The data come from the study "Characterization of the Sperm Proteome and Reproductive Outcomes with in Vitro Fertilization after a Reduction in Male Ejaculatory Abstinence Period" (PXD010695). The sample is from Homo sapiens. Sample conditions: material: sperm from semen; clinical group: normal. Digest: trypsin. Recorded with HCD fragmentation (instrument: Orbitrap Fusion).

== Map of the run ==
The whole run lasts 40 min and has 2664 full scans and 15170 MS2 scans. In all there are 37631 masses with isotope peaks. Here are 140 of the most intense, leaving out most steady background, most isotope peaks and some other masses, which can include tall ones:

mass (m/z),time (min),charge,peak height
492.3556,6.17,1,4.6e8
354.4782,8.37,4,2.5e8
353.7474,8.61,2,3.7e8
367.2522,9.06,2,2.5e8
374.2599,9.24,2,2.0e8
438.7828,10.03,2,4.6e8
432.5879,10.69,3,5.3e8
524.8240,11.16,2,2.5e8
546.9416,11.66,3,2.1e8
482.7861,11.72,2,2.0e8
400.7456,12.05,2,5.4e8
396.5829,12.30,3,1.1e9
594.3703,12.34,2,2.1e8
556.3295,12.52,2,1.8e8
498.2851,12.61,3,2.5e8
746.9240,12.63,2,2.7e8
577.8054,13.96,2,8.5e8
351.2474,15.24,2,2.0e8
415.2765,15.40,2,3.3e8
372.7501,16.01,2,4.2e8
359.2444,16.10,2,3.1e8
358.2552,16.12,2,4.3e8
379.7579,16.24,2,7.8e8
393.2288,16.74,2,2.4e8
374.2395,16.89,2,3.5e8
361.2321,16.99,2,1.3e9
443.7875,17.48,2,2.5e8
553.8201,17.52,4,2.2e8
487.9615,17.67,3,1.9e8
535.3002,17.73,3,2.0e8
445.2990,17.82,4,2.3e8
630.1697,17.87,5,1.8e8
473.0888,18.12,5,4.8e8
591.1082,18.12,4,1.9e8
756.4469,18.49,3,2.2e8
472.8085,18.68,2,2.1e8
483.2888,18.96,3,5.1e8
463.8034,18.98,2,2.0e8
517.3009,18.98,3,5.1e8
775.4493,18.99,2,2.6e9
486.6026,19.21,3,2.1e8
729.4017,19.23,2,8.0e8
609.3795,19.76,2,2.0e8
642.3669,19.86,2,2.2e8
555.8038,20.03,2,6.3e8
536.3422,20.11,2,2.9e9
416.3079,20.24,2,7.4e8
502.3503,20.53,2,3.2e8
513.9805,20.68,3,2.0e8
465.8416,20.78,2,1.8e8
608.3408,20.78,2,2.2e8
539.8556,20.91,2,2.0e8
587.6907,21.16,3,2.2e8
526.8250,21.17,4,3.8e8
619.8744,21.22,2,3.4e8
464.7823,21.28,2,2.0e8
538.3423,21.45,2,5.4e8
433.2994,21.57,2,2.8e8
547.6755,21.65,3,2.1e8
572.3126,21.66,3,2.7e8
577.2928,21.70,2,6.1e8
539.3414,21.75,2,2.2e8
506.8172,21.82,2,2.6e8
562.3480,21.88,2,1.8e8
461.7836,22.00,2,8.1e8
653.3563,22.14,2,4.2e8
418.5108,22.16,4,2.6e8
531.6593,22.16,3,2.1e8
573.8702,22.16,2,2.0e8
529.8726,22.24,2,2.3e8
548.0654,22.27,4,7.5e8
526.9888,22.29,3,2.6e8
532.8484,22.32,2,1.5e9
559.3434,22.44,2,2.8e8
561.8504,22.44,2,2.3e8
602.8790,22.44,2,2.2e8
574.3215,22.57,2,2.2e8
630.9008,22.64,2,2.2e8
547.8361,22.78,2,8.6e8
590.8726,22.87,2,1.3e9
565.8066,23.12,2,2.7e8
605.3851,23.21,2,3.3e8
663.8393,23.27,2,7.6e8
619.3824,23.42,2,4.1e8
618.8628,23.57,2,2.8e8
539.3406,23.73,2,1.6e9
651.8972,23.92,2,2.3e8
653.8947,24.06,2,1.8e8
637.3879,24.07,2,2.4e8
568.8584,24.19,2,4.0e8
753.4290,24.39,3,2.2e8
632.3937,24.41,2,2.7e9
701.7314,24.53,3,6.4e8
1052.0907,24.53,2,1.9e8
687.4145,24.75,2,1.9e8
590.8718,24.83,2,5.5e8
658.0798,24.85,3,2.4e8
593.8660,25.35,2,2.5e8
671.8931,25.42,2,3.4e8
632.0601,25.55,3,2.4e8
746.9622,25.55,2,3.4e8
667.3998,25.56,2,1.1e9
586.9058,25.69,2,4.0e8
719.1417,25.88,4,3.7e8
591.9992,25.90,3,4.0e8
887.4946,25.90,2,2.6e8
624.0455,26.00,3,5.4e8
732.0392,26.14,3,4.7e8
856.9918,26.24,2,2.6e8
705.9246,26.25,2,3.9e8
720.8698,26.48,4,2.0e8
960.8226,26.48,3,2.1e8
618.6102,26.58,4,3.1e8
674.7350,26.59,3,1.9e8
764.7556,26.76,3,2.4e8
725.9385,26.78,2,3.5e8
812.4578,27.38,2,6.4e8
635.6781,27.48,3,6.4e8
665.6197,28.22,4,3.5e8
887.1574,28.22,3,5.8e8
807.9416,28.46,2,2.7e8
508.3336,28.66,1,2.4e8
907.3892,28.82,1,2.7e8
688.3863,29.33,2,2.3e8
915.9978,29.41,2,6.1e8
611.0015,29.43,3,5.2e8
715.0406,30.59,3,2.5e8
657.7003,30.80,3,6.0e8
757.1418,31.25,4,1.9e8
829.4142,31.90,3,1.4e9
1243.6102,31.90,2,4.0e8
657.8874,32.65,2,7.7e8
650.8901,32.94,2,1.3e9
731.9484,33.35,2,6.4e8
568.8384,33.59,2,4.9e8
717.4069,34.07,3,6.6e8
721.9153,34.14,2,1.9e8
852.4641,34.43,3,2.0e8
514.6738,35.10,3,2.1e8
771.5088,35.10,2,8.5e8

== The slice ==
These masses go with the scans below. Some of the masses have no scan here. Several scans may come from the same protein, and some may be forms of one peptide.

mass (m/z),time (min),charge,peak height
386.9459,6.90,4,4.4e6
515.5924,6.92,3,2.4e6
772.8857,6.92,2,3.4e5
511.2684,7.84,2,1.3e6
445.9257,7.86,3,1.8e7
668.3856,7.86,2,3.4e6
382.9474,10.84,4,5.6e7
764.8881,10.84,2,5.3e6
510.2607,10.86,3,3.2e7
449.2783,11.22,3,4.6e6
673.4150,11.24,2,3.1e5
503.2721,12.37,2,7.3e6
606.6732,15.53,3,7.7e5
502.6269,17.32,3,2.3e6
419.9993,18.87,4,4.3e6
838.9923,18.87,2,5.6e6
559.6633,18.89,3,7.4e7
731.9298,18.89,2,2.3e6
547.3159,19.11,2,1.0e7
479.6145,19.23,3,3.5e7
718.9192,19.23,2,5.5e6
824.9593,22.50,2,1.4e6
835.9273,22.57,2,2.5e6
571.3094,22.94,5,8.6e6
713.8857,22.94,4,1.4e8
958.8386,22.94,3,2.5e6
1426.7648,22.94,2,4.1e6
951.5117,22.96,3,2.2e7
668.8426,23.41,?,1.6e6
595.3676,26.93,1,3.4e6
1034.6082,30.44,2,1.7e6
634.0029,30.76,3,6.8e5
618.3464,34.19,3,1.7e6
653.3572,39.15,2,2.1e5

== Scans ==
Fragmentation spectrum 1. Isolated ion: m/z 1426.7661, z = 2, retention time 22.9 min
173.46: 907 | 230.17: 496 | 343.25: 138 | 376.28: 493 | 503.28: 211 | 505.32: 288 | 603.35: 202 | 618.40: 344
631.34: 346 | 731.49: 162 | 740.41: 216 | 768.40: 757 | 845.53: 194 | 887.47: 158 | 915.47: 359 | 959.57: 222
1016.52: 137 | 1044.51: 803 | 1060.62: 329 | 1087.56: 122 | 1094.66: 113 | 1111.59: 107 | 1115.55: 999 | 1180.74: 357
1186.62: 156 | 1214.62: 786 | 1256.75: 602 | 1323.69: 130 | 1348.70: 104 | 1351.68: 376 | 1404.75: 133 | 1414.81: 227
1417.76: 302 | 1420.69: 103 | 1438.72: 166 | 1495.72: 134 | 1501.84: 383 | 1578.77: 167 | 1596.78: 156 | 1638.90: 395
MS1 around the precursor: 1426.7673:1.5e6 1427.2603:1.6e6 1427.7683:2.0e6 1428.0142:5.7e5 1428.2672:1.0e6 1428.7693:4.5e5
Likeliest peptide: (tmt)-LC(cam)QHFEAVHSGTPVTNNLLEK(tmt)
Assignment confidence: 99%
From: Sperm acrosome-associated protein 9 (SPACA9, Q96E40)
Assigned peaks: 230.17 tag ion; 343.25 b_1; 376.28 y_1; 503.28 b_2; 505.32 y_2; 603.35 a_3; 618.40 y_3; 631.34 b_3; 731.49 y_4; 740.41 a_4; 768.40 b_4; 845.53 y_5; 887.47 a_5; 915.47 b_5; 959.57 y_6; 1016.52 a_6; 1044.51 b_6; 1060.62 y_7; 1087.56 a_7; 1111.59 y_18^2; 1115.55 b_7; 1186.62 a_8; 1214.62 b_8; 1256.75 y_9; 1323.69 a_9; 1351.68 b_9; 1414.81 y_11; 1417.76 parent-18^2; 1420.69 b_10-18; 1438.72 b_10; 1495.72 b_11; 1501.84 y_12; 1578.77 b_12-18; 1596.78 b_12; 1638.90 y_13

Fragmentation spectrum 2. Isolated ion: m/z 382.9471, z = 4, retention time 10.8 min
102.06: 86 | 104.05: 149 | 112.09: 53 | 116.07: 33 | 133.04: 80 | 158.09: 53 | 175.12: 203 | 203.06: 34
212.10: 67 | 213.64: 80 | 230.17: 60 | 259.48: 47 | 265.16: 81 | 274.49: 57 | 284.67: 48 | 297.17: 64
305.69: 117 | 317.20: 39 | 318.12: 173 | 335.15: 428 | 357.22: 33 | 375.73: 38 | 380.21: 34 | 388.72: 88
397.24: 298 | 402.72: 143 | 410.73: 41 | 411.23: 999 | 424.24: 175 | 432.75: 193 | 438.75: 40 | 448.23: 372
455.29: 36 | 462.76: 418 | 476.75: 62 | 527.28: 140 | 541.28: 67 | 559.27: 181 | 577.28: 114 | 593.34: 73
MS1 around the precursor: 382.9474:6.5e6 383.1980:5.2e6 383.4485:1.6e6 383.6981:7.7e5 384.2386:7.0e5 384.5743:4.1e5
Likeliest peptide: (tmt)-SHRPNMELC(cam)R
Assignment confidence: 99%
From: Tektin-4 (TEKT4, Q8WW24)
Assigned peaks: 102.06 immonium E; 104.05 immonium M; 112.09 immonium R-17; 133.04 immonium C(cam); 158.09 y_1-17; 175.12 y_1; 212.10 internal-PN; 230.17 tag ion; 274.49 b_5^3; 297.17 b_3-17^2; 305.69 b_3^2; 317.20 b_1; 318.12 y_2-17; 335.15 y_2; 402.72 b_5-17^2; 411.23 b_5^2; 448.23 y_3; 476.75 b_6^2; 541.28 b_7^2; 559.27 y_4-18; 577.28 y_4; 593.34 b_3-17

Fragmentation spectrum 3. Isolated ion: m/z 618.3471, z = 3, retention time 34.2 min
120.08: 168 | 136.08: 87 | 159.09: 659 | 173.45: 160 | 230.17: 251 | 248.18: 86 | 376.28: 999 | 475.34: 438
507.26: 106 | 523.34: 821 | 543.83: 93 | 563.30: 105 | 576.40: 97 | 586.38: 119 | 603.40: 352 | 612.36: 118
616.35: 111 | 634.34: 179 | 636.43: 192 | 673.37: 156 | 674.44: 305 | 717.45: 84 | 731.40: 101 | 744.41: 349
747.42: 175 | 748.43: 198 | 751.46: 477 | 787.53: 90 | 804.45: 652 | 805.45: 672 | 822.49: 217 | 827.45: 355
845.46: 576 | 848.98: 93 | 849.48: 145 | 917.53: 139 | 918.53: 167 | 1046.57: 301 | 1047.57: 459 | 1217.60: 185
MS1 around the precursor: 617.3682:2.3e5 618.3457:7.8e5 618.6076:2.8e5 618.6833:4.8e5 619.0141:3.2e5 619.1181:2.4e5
Likeliest peptide: (tmt)-LASDGATWADIFK(tmt)
Assignment confidence: 99%
From: Putative phospholipase B-like 2 (PLBD2, Q8NHP8)
Assigned peaks: 120.08 immonium F; 159.09 immonium W; 230.17 tag ion; 376.28 y_1; 523.34 y_2; 616.35 b_4; 636.43 y_3; 673.37 b_5; 744.41 b_6; 751.46 y_4; 822.49 y_5; 827.45 b_7-18; 845.46 b_7; 1217.60 b_10

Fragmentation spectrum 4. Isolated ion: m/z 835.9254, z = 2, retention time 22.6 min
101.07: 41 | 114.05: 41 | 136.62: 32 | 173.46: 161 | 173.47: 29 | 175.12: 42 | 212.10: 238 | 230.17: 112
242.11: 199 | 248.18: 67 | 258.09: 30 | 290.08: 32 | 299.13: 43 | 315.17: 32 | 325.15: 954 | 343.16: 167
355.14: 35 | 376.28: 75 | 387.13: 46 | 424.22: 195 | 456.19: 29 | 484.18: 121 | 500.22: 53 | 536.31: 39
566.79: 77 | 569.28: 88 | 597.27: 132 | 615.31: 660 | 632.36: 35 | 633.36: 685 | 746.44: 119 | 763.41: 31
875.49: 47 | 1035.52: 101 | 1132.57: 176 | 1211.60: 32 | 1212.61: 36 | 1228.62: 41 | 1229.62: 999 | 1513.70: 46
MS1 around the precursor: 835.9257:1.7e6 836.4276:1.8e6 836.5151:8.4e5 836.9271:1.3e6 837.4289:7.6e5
Likeliest peptide: (ac)-AQTVPPC(cam)ELPC(cam)K(tmt)
Assignment confidence: 99%
From: Tektin-4 (TEKT4, Q8WW24)
Assigned peaks: 101.07 immonium Q; 114.05 b_1; 230.17 tag ion; 242.11 b_2; 258.09 internal-PC(cam); 290.08 internal-C(cam)E; 315.17 a_3; 325.15 b_3-18; 343.16 b_3; 355.14 internal-PPC(cam); 376.28 y_1; 387.13 internal-PC(cam)E; 424.22 b_4-18; 484.18 internal-PPC(cam)E; 500.22 internal-PC(cam)EL; 536.31 y_2; 566.79 y_7^2; 597.27 internal-PPC(cam)EL; 615.31 y_8^2; 633.36 y_3; 746.44 y_4; 875.49 y_5; 1035.52 y_6; 1132.57 y_7; 1211.60 y_8-18; 1212.61 y_8-18 M+1; 1229.62 y_8

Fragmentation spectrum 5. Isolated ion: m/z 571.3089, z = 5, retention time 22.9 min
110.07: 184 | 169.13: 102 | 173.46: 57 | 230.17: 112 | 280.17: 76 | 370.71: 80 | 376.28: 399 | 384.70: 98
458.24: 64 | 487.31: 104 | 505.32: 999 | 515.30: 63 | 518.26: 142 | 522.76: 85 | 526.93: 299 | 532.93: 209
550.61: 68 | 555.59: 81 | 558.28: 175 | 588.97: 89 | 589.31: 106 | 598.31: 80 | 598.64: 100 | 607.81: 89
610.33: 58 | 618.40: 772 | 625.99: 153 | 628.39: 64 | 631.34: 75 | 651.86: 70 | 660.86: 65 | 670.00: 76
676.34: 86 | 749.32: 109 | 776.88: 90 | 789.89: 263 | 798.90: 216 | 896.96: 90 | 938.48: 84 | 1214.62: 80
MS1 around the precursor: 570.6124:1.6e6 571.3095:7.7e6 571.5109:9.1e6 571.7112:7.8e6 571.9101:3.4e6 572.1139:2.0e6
Same neutral mass as scan 1, at another charge and at about the same time. Shared peaks include scan 1's b_3, b_8, y_1, y_2 and y_3.
Likeliest peptide: (tmt)-LC(cam)QHFEAVHSGTPVTNNLLEK(tmt)
Assignment confidence: 99%
From: Sperm acrosome-associated protein 9 (SPACA9, Q96E40)
Assigned peaks: 110.07 immonium H; 230.17 tag ion; 376.28 y_1; 384.70 b_4^2; 458.24 b_5^2; 487.31 y_2-18; 505.32 y_2; 522.76 b_6^2; 532.93 b_12^3; 558.28 b_7^2; 598.31 b_14^3; 598.64 b_14^3 M+1; 607.81 b_8^2; 618.40 y_3; 631.34 b_3; 670.00 b_16^3; 676.34 b_9^2; 789.89 b_12-18^2; 798.90 b_12^2; 896.96 b_14^2; 938.48 b_15-18^2; 1214.62 b_8

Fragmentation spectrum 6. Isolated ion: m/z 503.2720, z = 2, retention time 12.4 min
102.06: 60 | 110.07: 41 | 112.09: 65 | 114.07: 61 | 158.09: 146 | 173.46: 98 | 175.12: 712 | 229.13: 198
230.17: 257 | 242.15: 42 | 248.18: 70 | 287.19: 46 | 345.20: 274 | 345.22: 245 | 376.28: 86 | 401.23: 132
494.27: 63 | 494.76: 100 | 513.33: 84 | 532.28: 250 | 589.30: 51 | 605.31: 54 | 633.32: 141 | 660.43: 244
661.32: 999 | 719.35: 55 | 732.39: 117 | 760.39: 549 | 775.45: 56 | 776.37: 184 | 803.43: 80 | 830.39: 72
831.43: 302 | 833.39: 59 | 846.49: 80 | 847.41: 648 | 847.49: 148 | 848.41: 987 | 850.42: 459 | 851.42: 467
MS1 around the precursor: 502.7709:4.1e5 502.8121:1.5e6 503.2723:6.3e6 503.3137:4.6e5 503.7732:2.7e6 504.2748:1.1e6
Likeliest peptide: (tmt)-GNMEVAR
Assignment confidence: 99%
From: Charged multivesicular body protein 1b (CHMP1B, Q7LBR1)
Assigned peaks: 102.06 immonium E; 112.09 immonium R-17; 158.09 y_1-17; 175.12 y_1; 229.13 y_2-17; 230.17 tag ion; 287.19 b_1; 345.22 y_3; 401.23 b_2; 494.27 parent-18^2; 494.76 parent-17^2; 532.28 b_3; 605.31 y_5; 633.32 a_4; 661.32 b_4; 719.35 y_6; 732.39 a_5; 760.39 b_5; 803.43 a_6; 831.43 b_6

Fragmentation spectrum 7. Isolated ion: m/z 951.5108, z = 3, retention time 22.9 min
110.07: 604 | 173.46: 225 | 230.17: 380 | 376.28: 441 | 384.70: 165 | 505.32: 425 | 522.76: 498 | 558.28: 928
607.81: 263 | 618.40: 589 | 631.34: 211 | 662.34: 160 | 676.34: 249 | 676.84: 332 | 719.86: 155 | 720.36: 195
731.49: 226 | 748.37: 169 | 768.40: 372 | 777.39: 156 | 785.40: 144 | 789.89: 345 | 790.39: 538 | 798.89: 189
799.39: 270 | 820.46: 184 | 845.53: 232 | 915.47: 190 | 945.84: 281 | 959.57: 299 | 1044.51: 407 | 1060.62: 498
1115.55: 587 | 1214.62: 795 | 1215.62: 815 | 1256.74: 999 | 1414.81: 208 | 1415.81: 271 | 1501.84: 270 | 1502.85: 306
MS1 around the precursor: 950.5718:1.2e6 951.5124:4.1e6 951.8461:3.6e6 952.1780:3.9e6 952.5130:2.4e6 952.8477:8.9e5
Same neutral mass as scan 5, in a different charge state and at about the same time. Shared peaks include scan 5's b_7^2, b_8, b_8^2, b_9^2, b_12^2, y_1, y_2 and y_3.
Likeliest peptide: (tmt)-LC(cam)QHFEAVHSGTPVTNNLLEK(tmt)
Assignment confidence: 99%
From: Sperm acrosome-associated protein 9 (SPACA9, Q96E40)
Assigned peaks: 110.07 immonium H; 230.17 tag ion; 376.28 y_1; 384.70 b_4^2; 505.32 y_2; 522.76 b_6^2; 558.28 b_7^2; 607.81 b_8^2; 618.40 y_3; 631.34 b_3; 676.34 b_9^2; 676.84 b_9^2 M+1; 719.86 b_10^2; 720.36 b_10^2 M+1; 731.49 y_4; 748.37 b_11^2; 768.40 b_4; 789.89 b_12-18^2; 790.39 b_12-18^2 M+1; 798.89 b_12^2; 799.39 b_12^2 M+1; 845.53 y_5; 915.47 b_5; 945.84 parent-17^3; 959.57 y_6; 1044.51 b_6; 1060.62 y_7; 1115.55 b_7; 1214.62 b_8; 1215.62 b_8 M+1; 1256.74 y_9; 1414.81 y_11; 1415.81 y_11 M+1; 1501.84 y_12; 1502.85 y_12 M+1

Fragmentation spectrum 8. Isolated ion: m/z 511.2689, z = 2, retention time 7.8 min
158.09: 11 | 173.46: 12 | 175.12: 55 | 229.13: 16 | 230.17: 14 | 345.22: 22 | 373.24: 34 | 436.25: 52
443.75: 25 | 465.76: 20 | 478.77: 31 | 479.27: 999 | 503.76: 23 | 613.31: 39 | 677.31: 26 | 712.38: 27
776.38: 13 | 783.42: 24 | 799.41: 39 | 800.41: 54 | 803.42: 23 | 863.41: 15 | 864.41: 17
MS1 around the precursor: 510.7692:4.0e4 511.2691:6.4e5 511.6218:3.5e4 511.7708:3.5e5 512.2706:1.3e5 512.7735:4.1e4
Relative to scan 6, this peptide measures about 15.99 Da heavier. Recurring here: that scan's y_1 and y_3. Moved by the same mass: scan 6's b_4 to 677.31, b_5 to 776.38.
Likeliest peptide: (tmt)-GNM(ox)EVAR
Assignment confidence: 90%
From: Charged multivesicular body protein 1b (CHMP1B, Q7LBR1)
Assigned peaks: 158.09 y_1-17; 175.12 y_1; 229.13 y_2-17; 230.17 tag ion; 345.22 y_3; 373.24 a_2; 479.27 parent-64^2; 613.31 b_4-64; 677.31 b_4; 712.38 b_5-64; 776.38 b_5; 783.42 b_6-64

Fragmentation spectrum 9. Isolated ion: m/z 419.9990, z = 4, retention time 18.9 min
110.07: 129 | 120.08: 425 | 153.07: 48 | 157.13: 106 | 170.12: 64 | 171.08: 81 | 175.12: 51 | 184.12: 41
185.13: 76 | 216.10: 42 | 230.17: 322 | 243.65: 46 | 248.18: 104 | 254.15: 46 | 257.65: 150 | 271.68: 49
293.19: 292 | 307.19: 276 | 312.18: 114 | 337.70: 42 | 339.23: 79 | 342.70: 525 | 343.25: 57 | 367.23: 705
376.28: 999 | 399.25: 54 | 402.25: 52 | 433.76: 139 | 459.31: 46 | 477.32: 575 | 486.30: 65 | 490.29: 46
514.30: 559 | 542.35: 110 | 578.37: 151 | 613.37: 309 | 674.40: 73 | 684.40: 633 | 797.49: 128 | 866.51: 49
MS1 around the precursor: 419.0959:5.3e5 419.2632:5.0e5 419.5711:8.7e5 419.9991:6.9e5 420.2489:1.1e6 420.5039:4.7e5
Likeliest peptide: (tmt)-HFVALSTNTTK(tmt)
Assignment confidence: 99%
From: Glucose-6-phosphate isomerase (GPI, P06744)
Assigned peaks: 110.07 immonium H; 120.08 immonium F; 157.13 internal-AL-28; 184.12 b_1^2; 185.13 internal-AL; 216.10 internal-TN; 230.17 tag ion; 257.65 b_2^2; 307.19 b_3^2; 337.70 y_4-18^2; 339.23 a_1; 342.70 b_4^2; 367.23 b_1; 376.28 y_1; 399.25 b_5^2; 433.76 b_6-18^2; 459.31 y_2-18; 477.32 y_2; 486.30 a_2; 514.30 b_2; 578.37 y_3; 613.37 b_3; 674.40 y_4-18; 684.40 b_4; 797.49 b_5; 866.51 b_6-18

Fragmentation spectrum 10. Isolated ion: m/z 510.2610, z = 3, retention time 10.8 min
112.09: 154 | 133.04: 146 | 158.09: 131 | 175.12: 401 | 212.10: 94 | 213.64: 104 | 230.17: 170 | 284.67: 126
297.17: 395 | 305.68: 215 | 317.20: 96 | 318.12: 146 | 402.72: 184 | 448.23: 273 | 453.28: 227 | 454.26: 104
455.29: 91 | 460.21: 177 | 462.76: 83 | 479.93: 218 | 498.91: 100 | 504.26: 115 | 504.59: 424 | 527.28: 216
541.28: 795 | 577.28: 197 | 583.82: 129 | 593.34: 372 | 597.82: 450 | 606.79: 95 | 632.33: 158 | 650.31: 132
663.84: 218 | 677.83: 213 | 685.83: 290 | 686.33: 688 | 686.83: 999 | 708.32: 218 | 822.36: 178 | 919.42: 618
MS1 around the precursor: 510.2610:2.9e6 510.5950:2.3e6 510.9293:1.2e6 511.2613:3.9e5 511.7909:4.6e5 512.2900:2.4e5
The same neutral mass as scan 2, at another charge and at about the same time. The peaks in common include scan 2's b_1, b_3^2, b_7^2, y_1, y_3 and y_4.
Likeliest peptide: (tmt)-SHRPNMELC(cam)R
Assignment confidence: 99%
From: Tektin-4 (TEKT4, Q8WW24)
Assigned peaks: 112.09 immonium R-17; 133.04 immonium C(cam); 158.09 y_1-17; 175.12 y_1; 212.10 internal-PN; 230.17 tag ion; 297.17 b_3-17^2; 305.68 b_3^2; 317.20 b_1; 318.12 y_2-17; 402.72 b_5-17^2; 448.23 y_3; 454.26 b_2; 460.21 y_7^2; 504.26 parent-18^3; 504.59 parent-17^3; 541.28 b_7^2; 577.28 y_4; 593.34 b_3-17; 597.82 b_8^2; 606.79 y_9^2; 677.83 b_9^2; 708.32 y_5; 822.36 y_6; 919.42 y_7

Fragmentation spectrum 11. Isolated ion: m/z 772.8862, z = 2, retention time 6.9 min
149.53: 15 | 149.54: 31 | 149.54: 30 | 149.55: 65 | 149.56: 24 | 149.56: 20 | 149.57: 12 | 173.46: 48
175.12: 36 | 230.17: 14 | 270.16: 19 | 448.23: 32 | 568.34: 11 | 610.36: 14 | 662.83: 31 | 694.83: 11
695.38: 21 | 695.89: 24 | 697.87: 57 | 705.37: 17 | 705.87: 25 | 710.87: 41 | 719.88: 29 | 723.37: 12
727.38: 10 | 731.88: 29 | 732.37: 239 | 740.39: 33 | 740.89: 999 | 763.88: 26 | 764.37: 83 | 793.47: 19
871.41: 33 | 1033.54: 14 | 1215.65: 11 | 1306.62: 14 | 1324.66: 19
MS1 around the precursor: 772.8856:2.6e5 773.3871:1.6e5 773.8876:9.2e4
Likeliest peptide: (tmt)-SHRPNM(ox)ELC(cam)R
Assignment confidence: 90%
From: Tektin-4 (TEKT4, Q8WW24)
Assigned peaks: 175.12 y_1; 230.17 tag ion; 448.23 y_3; 610.36 b_3; 740.89 parent-64^2; 763.88 parent-18^2; 764.37 parent-17^2; 871.41 y_7-64; 1033.54 b_7-64

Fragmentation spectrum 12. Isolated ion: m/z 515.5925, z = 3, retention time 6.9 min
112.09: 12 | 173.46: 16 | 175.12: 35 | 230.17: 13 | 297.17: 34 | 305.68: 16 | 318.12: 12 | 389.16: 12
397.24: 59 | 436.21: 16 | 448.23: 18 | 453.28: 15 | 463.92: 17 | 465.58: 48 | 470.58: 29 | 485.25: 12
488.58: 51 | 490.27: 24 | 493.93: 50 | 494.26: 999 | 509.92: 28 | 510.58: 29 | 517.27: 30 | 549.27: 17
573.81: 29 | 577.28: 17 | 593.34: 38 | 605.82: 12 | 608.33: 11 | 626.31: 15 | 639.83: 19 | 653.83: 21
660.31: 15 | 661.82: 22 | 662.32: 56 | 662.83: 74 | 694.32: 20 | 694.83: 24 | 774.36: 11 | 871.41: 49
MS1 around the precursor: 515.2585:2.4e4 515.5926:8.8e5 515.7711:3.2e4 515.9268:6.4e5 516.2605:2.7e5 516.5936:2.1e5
Compared with scan 10, this peptide measures about 15.99 Da heavier. The peaks in common include that scan's b_3^2, y_1, y_3 and y_4. Moved by the same mass, divided by the ion's charge: that scan's b_7^2 to 549.27, b_8^2 to 605.82.
Likeliest peptide: (tmt)-SHRPNM(ox)ELC(cam)R
Assignment confidence: 90%
From: Tektin-4 (TEKT4, Q8WW24)
Assigned peaks: 112.09 immonium R-17; 175.12 y_1; 230.17 tag ion; 297.17 b_3-17^2; 305.68 b_3^2; 318.12 y_2-17; 448.23 y_3; 494.26 parent-64^3; 509.92 parent-17^3; 549.27 b_7^2; 577.28 y_4; 593.34 b_3-17; 605.82 b_8^2; 660.31 y_5-64; 774.36 y_6-64; 871.41 y_7-64

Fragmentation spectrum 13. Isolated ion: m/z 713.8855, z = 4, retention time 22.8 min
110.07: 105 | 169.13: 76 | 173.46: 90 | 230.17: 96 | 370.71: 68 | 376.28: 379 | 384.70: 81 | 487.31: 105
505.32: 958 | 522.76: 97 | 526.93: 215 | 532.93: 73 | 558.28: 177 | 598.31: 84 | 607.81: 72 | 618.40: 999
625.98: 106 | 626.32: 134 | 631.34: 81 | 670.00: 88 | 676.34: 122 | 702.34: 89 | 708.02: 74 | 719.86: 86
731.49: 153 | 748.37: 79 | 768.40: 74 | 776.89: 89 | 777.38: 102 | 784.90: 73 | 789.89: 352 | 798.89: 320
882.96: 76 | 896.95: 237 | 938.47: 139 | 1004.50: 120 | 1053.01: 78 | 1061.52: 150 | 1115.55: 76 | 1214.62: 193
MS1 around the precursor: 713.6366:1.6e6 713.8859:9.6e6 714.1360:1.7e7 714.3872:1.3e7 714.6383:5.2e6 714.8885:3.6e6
Same neutral mass as scan 7, in a different charge state and at about the same time. The peaks in common include scan 7's b_9^2, b_10^2, b_11^2, b_12^2, y_1, y_2, y_3 and y_4.
Likeliest peptide: (tmt)-LC(cam)QHFEAVHSGTPVTNNLLEK(tmt)
Assignment confidence: 99%
From: Sperm acrosome-associated protein 9 (SPACA9, Q96E40)
Assigned peaks: 110.07 immonium H; 230.17 tag ion; 376.28 y_1; 384.70 b_4^2; 487.31 y_2-18; 505.32 y_2; 522.76 b_6^2; 532.93 b_12^3; 558.28 b_7^2; 598.31 b_14^3; 607.81 b_8^2; 618.40 y_3; 631.34 b_3; 670.00 b_16^3; 676.34 b_9^2; 708.02 b_17^3; 719.86 b_10^2; 731.49 y_4; 748.37 b_11^2; 768.40 b_4; 789.89 b_12-18^2; 798.89 b_12^2; 896.95 b_14^2; 938.47 b_15-18^2; 1004.50 b_16^2; 1053.01 b_17-17^2; 1061.52 b_17^2; 1115.55 b_7; 1214.62 b_8

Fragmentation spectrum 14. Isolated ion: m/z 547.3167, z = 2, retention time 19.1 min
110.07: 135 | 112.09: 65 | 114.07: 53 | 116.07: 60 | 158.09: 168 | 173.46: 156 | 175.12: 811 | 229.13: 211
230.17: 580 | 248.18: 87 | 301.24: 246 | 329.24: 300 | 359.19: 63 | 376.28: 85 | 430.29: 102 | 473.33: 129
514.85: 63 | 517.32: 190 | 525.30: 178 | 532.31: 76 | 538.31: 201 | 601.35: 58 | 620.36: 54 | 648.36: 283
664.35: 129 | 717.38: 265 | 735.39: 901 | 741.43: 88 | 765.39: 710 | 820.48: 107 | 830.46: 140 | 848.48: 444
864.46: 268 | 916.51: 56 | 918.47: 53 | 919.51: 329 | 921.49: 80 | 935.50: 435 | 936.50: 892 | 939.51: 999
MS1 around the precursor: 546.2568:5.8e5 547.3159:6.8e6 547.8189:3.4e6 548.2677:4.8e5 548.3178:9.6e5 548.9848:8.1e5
Likeliest peptide: (tmt)-VTSMSLAR
Assignment confidence: 99%
From: Putative phospholipase B-like 2 (PLBD2, Q8NHP8)
Assigned peaks: 112.09 immonium R-17; 158.09 y_1-17; 175.12 y_1; 229.13 y_2-17; 230.17 tag ion; 301.24 a_1; 329.24 b_1; 430.29 b_2; 517.32 b_3; 538.31 parent-18^2; 620.36 a_4; 648.36 b_4; 664.35 y_6; 717.38 b_5-18; 735.39 b_5; 765.39 y_7; 820.48 a_6; 830.46 b_6-18; 848.48 b_6; 919.51 b_7

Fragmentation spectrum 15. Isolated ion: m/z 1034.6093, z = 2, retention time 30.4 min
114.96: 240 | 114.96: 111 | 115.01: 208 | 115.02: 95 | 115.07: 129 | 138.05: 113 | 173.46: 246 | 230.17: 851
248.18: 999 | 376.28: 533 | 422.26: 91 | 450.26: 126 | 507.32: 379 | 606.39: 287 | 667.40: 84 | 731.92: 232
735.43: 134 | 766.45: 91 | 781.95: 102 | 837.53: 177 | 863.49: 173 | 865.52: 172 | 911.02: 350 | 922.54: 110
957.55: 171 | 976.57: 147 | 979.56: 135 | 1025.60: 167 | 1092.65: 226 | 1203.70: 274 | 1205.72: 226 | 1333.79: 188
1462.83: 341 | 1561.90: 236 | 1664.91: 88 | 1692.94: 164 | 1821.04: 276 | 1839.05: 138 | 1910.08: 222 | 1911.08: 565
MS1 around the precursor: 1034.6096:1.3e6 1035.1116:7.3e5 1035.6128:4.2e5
Likeliest peptide: no reliable match

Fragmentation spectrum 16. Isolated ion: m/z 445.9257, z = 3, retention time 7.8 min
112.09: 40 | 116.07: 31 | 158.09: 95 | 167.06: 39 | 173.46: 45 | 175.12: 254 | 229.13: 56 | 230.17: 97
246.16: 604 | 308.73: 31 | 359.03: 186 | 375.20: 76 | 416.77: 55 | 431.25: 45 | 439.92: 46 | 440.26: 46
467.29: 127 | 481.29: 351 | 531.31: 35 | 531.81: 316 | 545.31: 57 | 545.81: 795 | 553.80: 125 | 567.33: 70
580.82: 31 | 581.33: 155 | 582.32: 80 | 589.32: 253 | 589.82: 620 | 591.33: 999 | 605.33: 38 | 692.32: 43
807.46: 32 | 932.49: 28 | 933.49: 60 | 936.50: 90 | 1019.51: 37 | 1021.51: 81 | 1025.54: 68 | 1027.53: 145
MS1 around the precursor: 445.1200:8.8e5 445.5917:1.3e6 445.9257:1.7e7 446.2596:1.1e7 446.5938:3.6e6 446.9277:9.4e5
Likeliest peptide: (tmt)-GK(tmt)STEEAR
Assignment confidence: 99%
From: Glucose-6-phosphate isomerase (GPI, P06744)
Assigned peaks: 112.09 immonium R-17; 158.09 y_1-17; 175.12 y_1; 229.13 y_2-17; 230.17 tag ion; 246.16 y_2; 375.20 y_3; 416.77 b_4^2; 439.92 parent-18^3; 440.26 parent-18^3 M+1; 481.29 b_5^2; 545.81 b_6^2; 581.33 b_7^2; 692.32 y_6

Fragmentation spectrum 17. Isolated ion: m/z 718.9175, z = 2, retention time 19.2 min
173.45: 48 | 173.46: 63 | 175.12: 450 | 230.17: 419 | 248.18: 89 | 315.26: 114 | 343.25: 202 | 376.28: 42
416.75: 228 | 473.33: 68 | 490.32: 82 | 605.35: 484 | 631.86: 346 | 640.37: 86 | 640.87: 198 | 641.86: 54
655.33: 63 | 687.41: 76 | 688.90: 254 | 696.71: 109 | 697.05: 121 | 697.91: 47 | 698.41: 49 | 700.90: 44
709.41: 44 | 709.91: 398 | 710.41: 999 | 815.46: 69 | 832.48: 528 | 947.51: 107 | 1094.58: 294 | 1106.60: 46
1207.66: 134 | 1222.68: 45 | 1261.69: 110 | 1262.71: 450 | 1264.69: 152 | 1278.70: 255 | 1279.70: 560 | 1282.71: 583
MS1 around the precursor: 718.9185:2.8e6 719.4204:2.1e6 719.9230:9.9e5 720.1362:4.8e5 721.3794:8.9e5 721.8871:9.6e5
Likeliest peptide: (tmt)-LFDANK(tmt)DR
Assignment confidence: 98%
From: Glucose-6-phosphate isomerase (GPI, P06744)
Assigned peaks: 175.12 y_1; 230.17 tag ion; 315.26 a_1; 343.25 b_1; 416.75 y_5^2; 490.32 b_2; 605.35 b_3; 631.86 b_7^2; 709.91 parent-18^2; 710.41 parent-17^2; 815.46 y_5-17; 832.48 y_5; 947.51 y_6; 1094.58 y_7; 1262.71 b_7

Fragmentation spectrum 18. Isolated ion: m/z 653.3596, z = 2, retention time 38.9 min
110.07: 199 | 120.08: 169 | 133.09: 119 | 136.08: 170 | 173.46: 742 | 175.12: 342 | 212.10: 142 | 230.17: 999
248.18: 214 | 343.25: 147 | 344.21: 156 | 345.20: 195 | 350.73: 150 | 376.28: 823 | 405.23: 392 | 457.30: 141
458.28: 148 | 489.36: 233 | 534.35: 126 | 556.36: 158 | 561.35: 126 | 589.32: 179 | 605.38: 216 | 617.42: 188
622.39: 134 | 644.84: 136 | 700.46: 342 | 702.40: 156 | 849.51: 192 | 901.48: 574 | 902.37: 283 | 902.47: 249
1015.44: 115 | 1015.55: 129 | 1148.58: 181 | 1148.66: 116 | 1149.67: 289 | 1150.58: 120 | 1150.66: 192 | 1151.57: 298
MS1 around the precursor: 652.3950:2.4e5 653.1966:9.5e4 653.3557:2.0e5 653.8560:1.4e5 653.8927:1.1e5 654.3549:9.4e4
Likeliest peptide: (tmt)-NLVTEDVMR
Assignment confidence: 99%
From: Glucose-6-phosphate isomerase (GPI, P06744)
Assigned peaks: 175.12 y_1; 230.17 tag ion; 344.21 b_1; 405.23 y_3; 457.30 b_2; 556.36 b_3; 644.84 parent-17^2; 901.48 b_6

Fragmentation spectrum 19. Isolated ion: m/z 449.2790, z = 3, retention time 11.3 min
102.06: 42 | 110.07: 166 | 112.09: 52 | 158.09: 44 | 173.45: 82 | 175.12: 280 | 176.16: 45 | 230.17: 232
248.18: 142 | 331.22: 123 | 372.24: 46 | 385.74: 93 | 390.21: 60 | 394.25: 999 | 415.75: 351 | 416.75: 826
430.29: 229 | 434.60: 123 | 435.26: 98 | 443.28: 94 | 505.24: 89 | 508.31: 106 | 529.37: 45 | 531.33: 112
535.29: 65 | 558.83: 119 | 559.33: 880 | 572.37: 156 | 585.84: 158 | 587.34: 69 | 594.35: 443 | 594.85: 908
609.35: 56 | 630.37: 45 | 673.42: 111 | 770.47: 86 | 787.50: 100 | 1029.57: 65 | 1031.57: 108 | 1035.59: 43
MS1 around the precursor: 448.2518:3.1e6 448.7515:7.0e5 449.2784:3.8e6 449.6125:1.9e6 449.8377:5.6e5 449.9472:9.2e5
Likeliest peptide: (tmt)-TVEPTGK(tmt)R
Assignment confidence: 98%
From: RNA-binding protein RO60 (RO60, P10155)
Assigned peaks: 102.06 immonium E; 112.09 immonium R-17; 158.09 y_1-17; 175.12 y_1; 230.17 tag ion; 331.22 b_1; 385.74 y_5-17^2; 394.25 y_5^2; 430.29 b_2; 443.28 parent-18^3; 508.31 y_7^2; 531.33 a_3; 559.33 b_3; 572.37 y_3-17; 673.42 y_4-17; 770.47 y_5-17; 787.50 y_5

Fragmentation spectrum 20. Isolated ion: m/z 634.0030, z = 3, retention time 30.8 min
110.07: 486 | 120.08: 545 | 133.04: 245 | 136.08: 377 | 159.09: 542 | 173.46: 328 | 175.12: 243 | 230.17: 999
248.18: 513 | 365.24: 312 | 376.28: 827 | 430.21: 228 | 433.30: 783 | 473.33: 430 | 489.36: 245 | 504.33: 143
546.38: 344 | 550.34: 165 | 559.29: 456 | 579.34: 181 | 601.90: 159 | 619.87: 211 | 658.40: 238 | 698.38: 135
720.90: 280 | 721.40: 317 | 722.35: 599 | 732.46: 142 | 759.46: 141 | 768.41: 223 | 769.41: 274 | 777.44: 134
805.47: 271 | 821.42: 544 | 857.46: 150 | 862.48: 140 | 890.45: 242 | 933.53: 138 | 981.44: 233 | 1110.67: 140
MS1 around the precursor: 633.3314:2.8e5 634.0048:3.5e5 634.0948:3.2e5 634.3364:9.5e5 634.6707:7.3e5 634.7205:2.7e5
Likeliest peptide: unidentified

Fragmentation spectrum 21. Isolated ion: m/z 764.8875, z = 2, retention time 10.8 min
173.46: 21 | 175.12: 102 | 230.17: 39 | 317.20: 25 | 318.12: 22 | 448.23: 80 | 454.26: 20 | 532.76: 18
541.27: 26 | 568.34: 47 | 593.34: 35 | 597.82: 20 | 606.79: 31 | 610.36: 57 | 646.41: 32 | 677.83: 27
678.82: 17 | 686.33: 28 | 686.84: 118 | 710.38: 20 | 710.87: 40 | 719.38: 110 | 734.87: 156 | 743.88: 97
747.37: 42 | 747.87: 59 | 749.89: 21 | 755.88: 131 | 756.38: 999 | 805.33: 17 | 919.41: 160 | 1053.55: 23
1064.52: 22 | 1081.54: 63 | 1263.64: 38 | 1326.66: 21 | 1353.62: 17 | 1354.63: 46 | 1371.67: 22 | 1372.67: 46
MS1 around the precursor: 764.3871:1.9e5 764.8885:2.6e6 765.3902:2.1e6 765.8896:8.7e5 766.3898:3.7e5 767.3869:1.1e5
The same neutral mass as scan 10, in a different charge state and at about the same time. Recurring here: that scan's b_2, b_7^2, b_8^2, b_9^2, y_1, y_3, y_7 and y_9^2.
Likeliest peptide: (tmt)-SHRPNMELC(cam)R
Assignment confidence: 99%
From: Tektin-4 (TEKT4, Q8WW24)
Assigned peaks: 175.12 y_1; 230.17 tag ion; 317.20 b_1; 318.12 y_2-17; 448.23 y_3; 454.26 b_2; 532.76 b_7-17^2; 541.27 b_7^2; 593.34 b_3-17; 597.82 b_8^2; 606.79 y_9^2; 610.36 b_3; 677.83 b_9^2; 755.88 parent-18^2; 756.38 parent-17^2; 805.33 y_6-17; 919.41 y_7; 1053.55 a_7; 1064.52 b_7-17; 1081.54 b_7

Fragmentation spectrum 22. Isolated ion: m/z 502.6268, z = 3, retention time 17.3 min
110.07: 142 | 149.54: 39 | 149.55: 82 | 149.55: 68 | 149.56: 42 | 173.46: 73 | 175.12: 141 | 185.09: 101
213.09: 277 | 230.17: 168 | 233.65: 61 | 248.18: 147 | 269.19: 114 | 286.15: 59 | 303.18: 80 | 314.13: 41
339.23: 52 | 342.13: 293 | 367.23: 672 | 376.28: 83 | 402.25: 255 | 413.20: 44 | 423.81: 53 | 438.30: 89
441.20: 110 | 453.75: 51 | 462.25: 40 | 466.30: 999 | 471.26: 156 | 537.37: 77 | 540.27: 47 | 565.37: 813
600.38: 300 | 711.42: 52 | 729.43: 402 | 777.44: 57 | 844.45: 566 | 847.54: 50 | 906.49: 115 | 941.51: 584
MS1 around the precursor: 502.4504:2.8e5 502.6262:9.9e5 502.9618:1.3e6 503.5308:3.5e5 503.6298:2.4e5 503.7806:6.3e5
Likeliest peptide: (tmt)-HVVPN(deam)EVVVQR
Assignment confidence: 99%
From: Gelsolin (GSN, P06396)
Assigned peaks: 110.07 immonium H; 175.12 y_1; 185.09 internal-PN(deam)-28; 213.09 internal-PN(deam); 230.17 tag ion; 233.65 b_2^2; 286.15 y_2-17; 303.18 y_2; 339.23 a_1; 342.13 internal-PN(deam)E; 367.23 b_1; 402.25 y_3; 438.30 a_2; 441.20 internal-VPN(deam)E; 453.75 b_6^2; 462.25 y_8-18^2; 466.30 b_2; 471.26 y_8^2; 537.37 a_3; 540.27 internal-PN(deam)EVV; 565.37 b_3; 600.38 y_5; 711.42 y_6-18; 729.43 y_6; 777.44 b_5; 844.45 y_7; 906.49 b_6; 941.51 y_8

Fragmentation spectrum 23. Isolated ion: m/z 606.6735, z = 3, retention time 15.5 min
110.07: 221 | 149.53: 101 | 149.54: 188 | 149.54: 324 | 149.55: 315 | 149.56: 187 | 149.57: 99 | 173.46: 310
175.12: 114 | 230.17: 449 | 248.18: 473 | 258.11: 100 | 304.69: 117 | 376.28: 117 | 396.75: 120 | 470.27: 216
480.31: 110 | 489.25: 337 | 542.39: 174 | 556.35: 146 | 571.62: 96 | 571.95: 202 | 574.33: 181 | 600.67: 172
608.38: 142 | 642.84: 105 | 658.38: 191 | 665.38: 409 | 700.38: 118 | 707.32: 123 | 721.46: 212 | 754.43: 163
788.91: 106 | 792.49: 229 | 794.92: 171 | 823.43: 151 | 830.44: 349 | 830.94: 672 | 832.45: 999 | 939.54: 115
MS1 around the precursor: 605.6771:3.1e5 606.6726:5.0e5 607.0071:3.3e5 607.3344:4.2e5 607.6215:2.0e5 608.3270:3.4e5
Likeliest peptide: (tmt)-SGDW(diox)K(tmt)GYTGK(tmt)
Assignment confidence: 90%
From: Glucose-6-phosphate isomerase (GPI, P06744)
Assigned peaks: 230.17 tag ion; 376.28 y_1; 489.25 b_3; 556.35 y_6^2; 600.67 parent-18^3; 642.84 b_7^2; 665.38 y_7^2; 707.32 b_4; 754.43 y_5

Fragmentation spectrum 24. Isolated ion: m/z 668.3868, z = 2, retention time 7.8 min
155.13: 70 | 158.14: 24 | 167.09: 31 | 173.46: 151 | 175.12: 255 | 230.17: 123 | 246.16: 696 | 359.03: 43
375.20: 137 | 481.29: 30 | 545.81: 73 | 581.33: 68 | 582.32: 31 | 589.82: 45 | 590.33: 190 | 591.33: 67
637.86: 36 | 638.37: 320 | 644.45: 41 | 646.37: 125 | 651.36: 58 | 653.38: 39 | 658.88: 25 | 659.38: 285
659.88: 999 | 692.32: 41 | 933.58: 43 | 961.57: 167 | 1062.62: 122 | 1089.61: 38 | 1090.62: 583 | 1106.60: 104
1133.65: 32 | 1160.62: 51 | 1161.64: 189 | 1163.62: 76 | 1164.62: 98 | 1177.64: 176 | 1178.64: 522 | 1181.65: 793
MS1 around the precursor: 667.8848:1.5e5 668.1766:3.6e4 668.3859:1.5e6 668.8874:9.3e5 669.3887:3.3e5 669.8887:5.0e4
The same neutral mass as scan 16, in a different charge state and at about the same time. Recurring here: that scan's b_5^2, b_6^2, b_7^2, y_1, y_2, y_3 and y_6.
Likeliest peptide: (tmt)-GK(tmt)STEEAR
Assignment confidence: 95%
From: Glucose-6-phosphate isomerase (GPI, P06744)
Assigned peaks: 175.12 y_1; 230.17 tag ion; 246.16 y_2; 375.20 y_3; 481.29 b_5^2; 545.81 b_6^2; 581.33 b_7^2; 644.45 b_2; 659.38 parent-18^2; 659.88 parent-17^2; 692.32 y_6; 933.58 a_5; 961.57 b_5; 1062.62 a_6; 1090.62 b_6; 1133.65 a_7; 1161.64 b_7

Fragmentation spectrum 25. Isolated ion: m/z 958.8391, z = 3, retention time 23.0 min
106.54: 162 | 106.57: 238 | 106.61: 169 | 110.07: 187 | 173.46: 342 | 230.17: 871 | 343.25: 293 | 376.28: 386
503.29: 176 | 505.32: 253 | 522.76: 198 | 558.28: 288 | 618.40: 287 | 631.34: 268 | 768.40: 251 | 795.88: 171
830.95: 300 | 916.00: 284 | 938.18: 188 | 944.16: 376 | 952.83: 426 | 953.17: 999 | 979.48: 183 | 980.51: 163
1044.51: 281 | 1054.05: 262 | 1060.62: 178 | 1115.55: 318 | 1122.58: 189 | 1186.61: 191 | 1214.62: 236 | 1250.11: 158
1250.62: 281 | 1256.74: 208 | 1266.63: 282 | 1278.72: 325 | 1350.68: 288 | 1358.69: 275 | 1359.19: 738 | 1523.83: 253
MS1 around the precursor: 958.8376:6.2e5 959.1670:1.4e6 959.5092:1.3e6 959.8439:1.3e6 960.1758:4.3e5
Likeliest peptide: not identified

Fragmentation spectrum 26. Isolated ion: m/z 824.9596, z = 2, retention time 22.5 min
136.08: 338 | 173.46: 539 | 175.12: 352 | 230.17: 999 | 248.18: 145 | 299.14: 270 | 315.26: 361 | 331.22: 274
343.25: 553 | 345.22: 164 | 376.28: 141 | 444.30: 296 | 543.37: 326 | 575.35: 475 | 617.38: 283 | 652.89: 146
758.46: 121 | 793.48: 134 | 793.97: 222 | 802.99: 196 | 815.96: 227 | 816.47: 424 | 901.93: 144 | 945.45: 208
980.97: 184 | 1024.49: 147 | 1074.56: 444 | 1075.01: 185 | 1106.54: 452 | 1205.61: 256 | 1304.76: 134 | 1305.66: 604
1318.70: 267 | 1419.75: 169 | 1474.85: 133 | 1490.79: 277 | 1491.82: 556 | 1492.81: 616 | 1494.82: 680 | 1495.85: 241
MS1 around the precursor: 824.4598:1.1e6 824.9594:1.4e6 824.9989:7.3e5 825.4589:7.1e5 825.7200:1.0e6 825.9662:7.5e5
Likeliest peptide: (tmt)-TLVSQSNDLSSLR
Assignment confidence: 99%
From: Sperm acrosome-associated protein 9 (SPACA9, Q96E40)
Assigned peaks: 175.12 y_1; 230.17 tag ion; 331.22 b_1; 444.30 b_2; 543.37 b_3; 575.35 y_5; 758.46 b_5; 815.96 parent-18^2; 1074.56 b_8; 1106.54 y_10; 1205.61 y_11; 1318.70 y_12

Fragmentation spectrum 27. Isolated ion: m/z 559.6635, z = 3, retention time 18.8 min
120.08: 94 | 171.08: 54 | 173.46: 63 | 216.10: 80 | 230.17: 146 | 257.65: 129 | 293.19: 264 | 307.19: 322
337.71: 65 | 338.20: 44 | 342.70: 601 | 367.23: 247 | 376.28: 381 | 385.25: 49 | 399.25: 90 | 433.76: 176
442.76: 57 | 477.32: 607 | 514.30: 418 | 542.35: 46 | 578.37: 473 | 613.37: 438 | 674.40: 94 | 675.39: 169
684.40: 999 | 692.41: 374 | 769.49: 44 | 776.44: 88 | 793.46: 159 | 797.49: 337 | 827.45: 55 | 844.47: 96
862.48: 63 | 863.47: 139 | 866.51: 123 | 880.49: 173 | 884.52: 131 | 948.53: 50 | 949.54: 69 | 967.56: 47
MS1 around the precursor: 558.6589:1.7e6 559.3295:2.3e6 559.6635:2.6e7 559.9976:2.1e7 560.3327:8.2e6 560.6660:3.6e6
The same neutral mass as scan 9, in a different charge state and at about the same time. Shared peaks include that scan's b_3^2, b_4, b_4^2, b_5, b_5^2, y_1, y_2 and y_3.
Likeliest peptide: (tmt)-HFVALSTNTTK(tmt)
Assignment confidence: 99%
From: Glucose-6-phosphate isomerase (GPI, P06744)
Assigned peaks: 120.08 immonium F; 216.10 internal-TN; 230.17 tag ion; 257.65 b_2^2; 307.19 b_3^2; 337.71 y_4-18^2; 338.20 y_4-17^2; 342.70 b_4^2; 367.23 b_1; 376.28 y_1; 399.25 b_5^2; 433.76 b_6-18^2; 442.76 b_6^2; 477.32 y_2; 514.30 b_2; 578.37 y_3; 613.37 b_3; 674.40 y_4-18; 675.39 y_4-17; 684.40 b_4; 692.41 y_4; 769.49 a_5; 776.44 y_5-17; 793.46 y_5; 797.49 b_5; 862.48 y_6-18; 863.47 y_6-17; 866.51 b_6-18; 880.49 y_6; 884.52 b_6; 967.56 b_7-18

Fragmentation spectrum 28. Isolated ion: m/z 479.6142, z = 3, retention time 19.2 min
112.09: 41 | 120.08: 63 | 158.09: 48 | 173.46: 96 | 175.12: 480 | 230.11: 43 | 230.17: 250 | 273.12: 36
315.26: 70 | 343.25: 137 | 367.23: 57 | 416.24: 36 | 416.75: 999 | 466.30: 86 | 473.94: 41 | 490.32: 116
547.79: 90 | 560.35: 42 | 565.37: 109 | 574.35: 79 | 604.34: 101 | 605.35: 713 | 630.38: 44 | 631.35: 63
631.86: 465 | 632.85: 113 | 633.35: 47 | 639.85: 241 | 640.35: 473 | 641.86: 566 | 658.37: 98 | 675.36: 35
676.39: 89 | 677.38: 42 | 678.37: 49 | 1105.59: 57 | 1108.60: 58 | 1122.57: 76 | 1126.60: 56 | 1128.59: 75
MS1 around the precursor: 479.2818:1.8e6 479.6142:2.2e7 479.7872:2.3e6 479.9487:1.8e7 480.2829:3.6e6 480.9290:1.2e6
The same neutral mass as scan 17, in a different charge state and at about the same time. The peaks in common include that scan's b_1, b_2, b_3, b_7^2, y_1 and y_5^2.
Likeliest peptide: (tmt)-LFDANK(tmt)DR
Assignment confidence: 99%
From: Glucose-6-phosphate isomerase (GPI, P06744)
Assigned peaks: 112.09 immonium R-17; 120.08 immonium F; 158.09 y_1-17; 175.12 y_1; 230.17 tag ion; 273.12 y_2-17; 315.26 a_1; 343.25 b_1; 416.75 y_5^2; 473.94 parent-17^3; 490.32 b_2; 547.79 y_7^2; 574.35 b_6^2; 605.35 b_3; 630.38 y_3-17; 631.86 b_7^2; 658.37 b_4-18; 676.39 b_4

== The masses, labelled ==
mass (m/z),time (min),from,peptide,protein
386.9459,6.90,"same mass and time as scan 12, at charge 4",(tmt)-SHRPNM(ox)ELC(cam)R,TEKT4
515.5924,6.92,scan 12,(tmt)-SHRPNM(ox)ELC(cam)R,TEKT4
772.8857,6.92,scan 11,(tmt)-SHRPNM(ox)ELC(cam)R,TEKT4
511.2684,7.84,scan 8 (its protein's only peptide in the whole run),(tmt)-GNM(ox)EVAR,CHMP1B (rests on one peptide)
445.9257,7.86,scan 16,(tmt)-GK(tmt)STEEAR,GPI
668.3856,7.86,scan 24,(tmt)-GK(tmt)STEEAR,GPI
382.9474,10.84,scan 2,(tmt)-SHRPNMELC(cam)R,TEKT4
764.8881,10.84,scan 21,(tmt)-SHRPNMELC(cam)R,TEKT4
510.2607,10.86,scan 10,(tmt)-SHRPNMELC(cam)R,TEKT4
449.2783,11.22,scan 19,(tmt)-TVEPTGK(tmt)R,RO60
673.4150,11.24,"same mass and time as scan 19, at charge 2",(tmt)-TVEPTGK(tmt)R,RO60
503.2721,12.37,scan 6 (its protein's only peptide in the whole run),(tmt)-GNMEVAR,CHMP1B (rests on one peptide)
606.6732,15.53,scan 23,(tmt)-SGDW(diox)K(tmt)GYTGK(tmt),GPI
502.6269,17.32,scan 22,(tmt)-HVVPN(deam)EVVVQR,GSN
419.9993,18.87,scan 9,(tmt)-HFVALSTNTTK(tmt),GPI
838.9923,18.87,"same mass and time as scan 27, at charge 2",(tmt)-HFVALSTNTTK(tmt),GPI
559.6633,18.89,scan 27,(tmt)-HFVALSTNTTK(tmt),GPI
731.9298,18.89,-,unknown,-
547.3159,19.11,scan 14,(tmt)-VTSMSLAR,PLBD2
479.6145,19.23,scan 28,(tmt)-LFDANK(tmt)DR,GPI
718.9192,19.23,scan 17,(tmt)-LFDANK(tmt)DR,GPI
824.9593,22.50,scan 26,(tmt)-TLVSQSNDLSSLR,SPACA9
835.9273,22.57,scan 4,(ac)-AQTVPPC(cam)ELPC(cam)K(tmt),TEKT4
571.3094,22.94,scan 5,(tmt)-LC(cam)QHFEAVHSGTPVTNNLLEK(tmt),SPACA9
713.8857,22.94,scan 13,(tmt)-LC(cam)QHFEAVHSGTPVTNNLLEK(tmt),SPACA9
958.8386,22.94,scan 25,unknown,-
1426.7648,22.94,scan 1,(tmt)-LC(cam)QHFEAVHSGTPVTNNLLEK(tmt),SPACA9
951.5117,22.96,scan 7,(tmt)-LC(cam)QHFEAVHSGTPVTNNLLEK(tmt),SPACA9
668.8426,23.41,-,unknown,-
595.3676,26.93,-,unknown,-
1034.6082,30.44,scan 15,unknown,-
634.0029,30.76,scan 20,unknown,-
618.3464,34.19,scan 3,(tmt)-LASDGATWADIFK(tmt),PLBD2
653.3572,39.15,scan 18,(tmt)-NLVTEDVMR,GPI

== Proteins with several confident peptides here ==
- Scans 1, 5, 7, 13 and 26: 2 peptides of Sperm acrosome-associated protein 9 (SPACA9, Q96E40). These scans cover residues 79-99 and 102-114 of its 222 residues.
- Scans 2, 4, 10, 11, 12 and 21: 2 peptides of Tektin-4 (TEKT4, Q8WW24). These scans cover residues 2-13 and 349-358 of its 435 residues.
- Scans 3 and 14: 2 peptides of Putative phospholipase B-like 2 (PLBD2, Q8NHP8). These scans cover residues 355-367 and 535-542 of its 589 residues.
- Scans 9, 16, 17, 18, 23, 24, 27 and 28: 5 peptides of Glucose-6-phosphate isomerase (GPI, P06744). These scans cover residues 29-36, 58-66, 138-147, 242-252 and 439-446 of its 558 residues.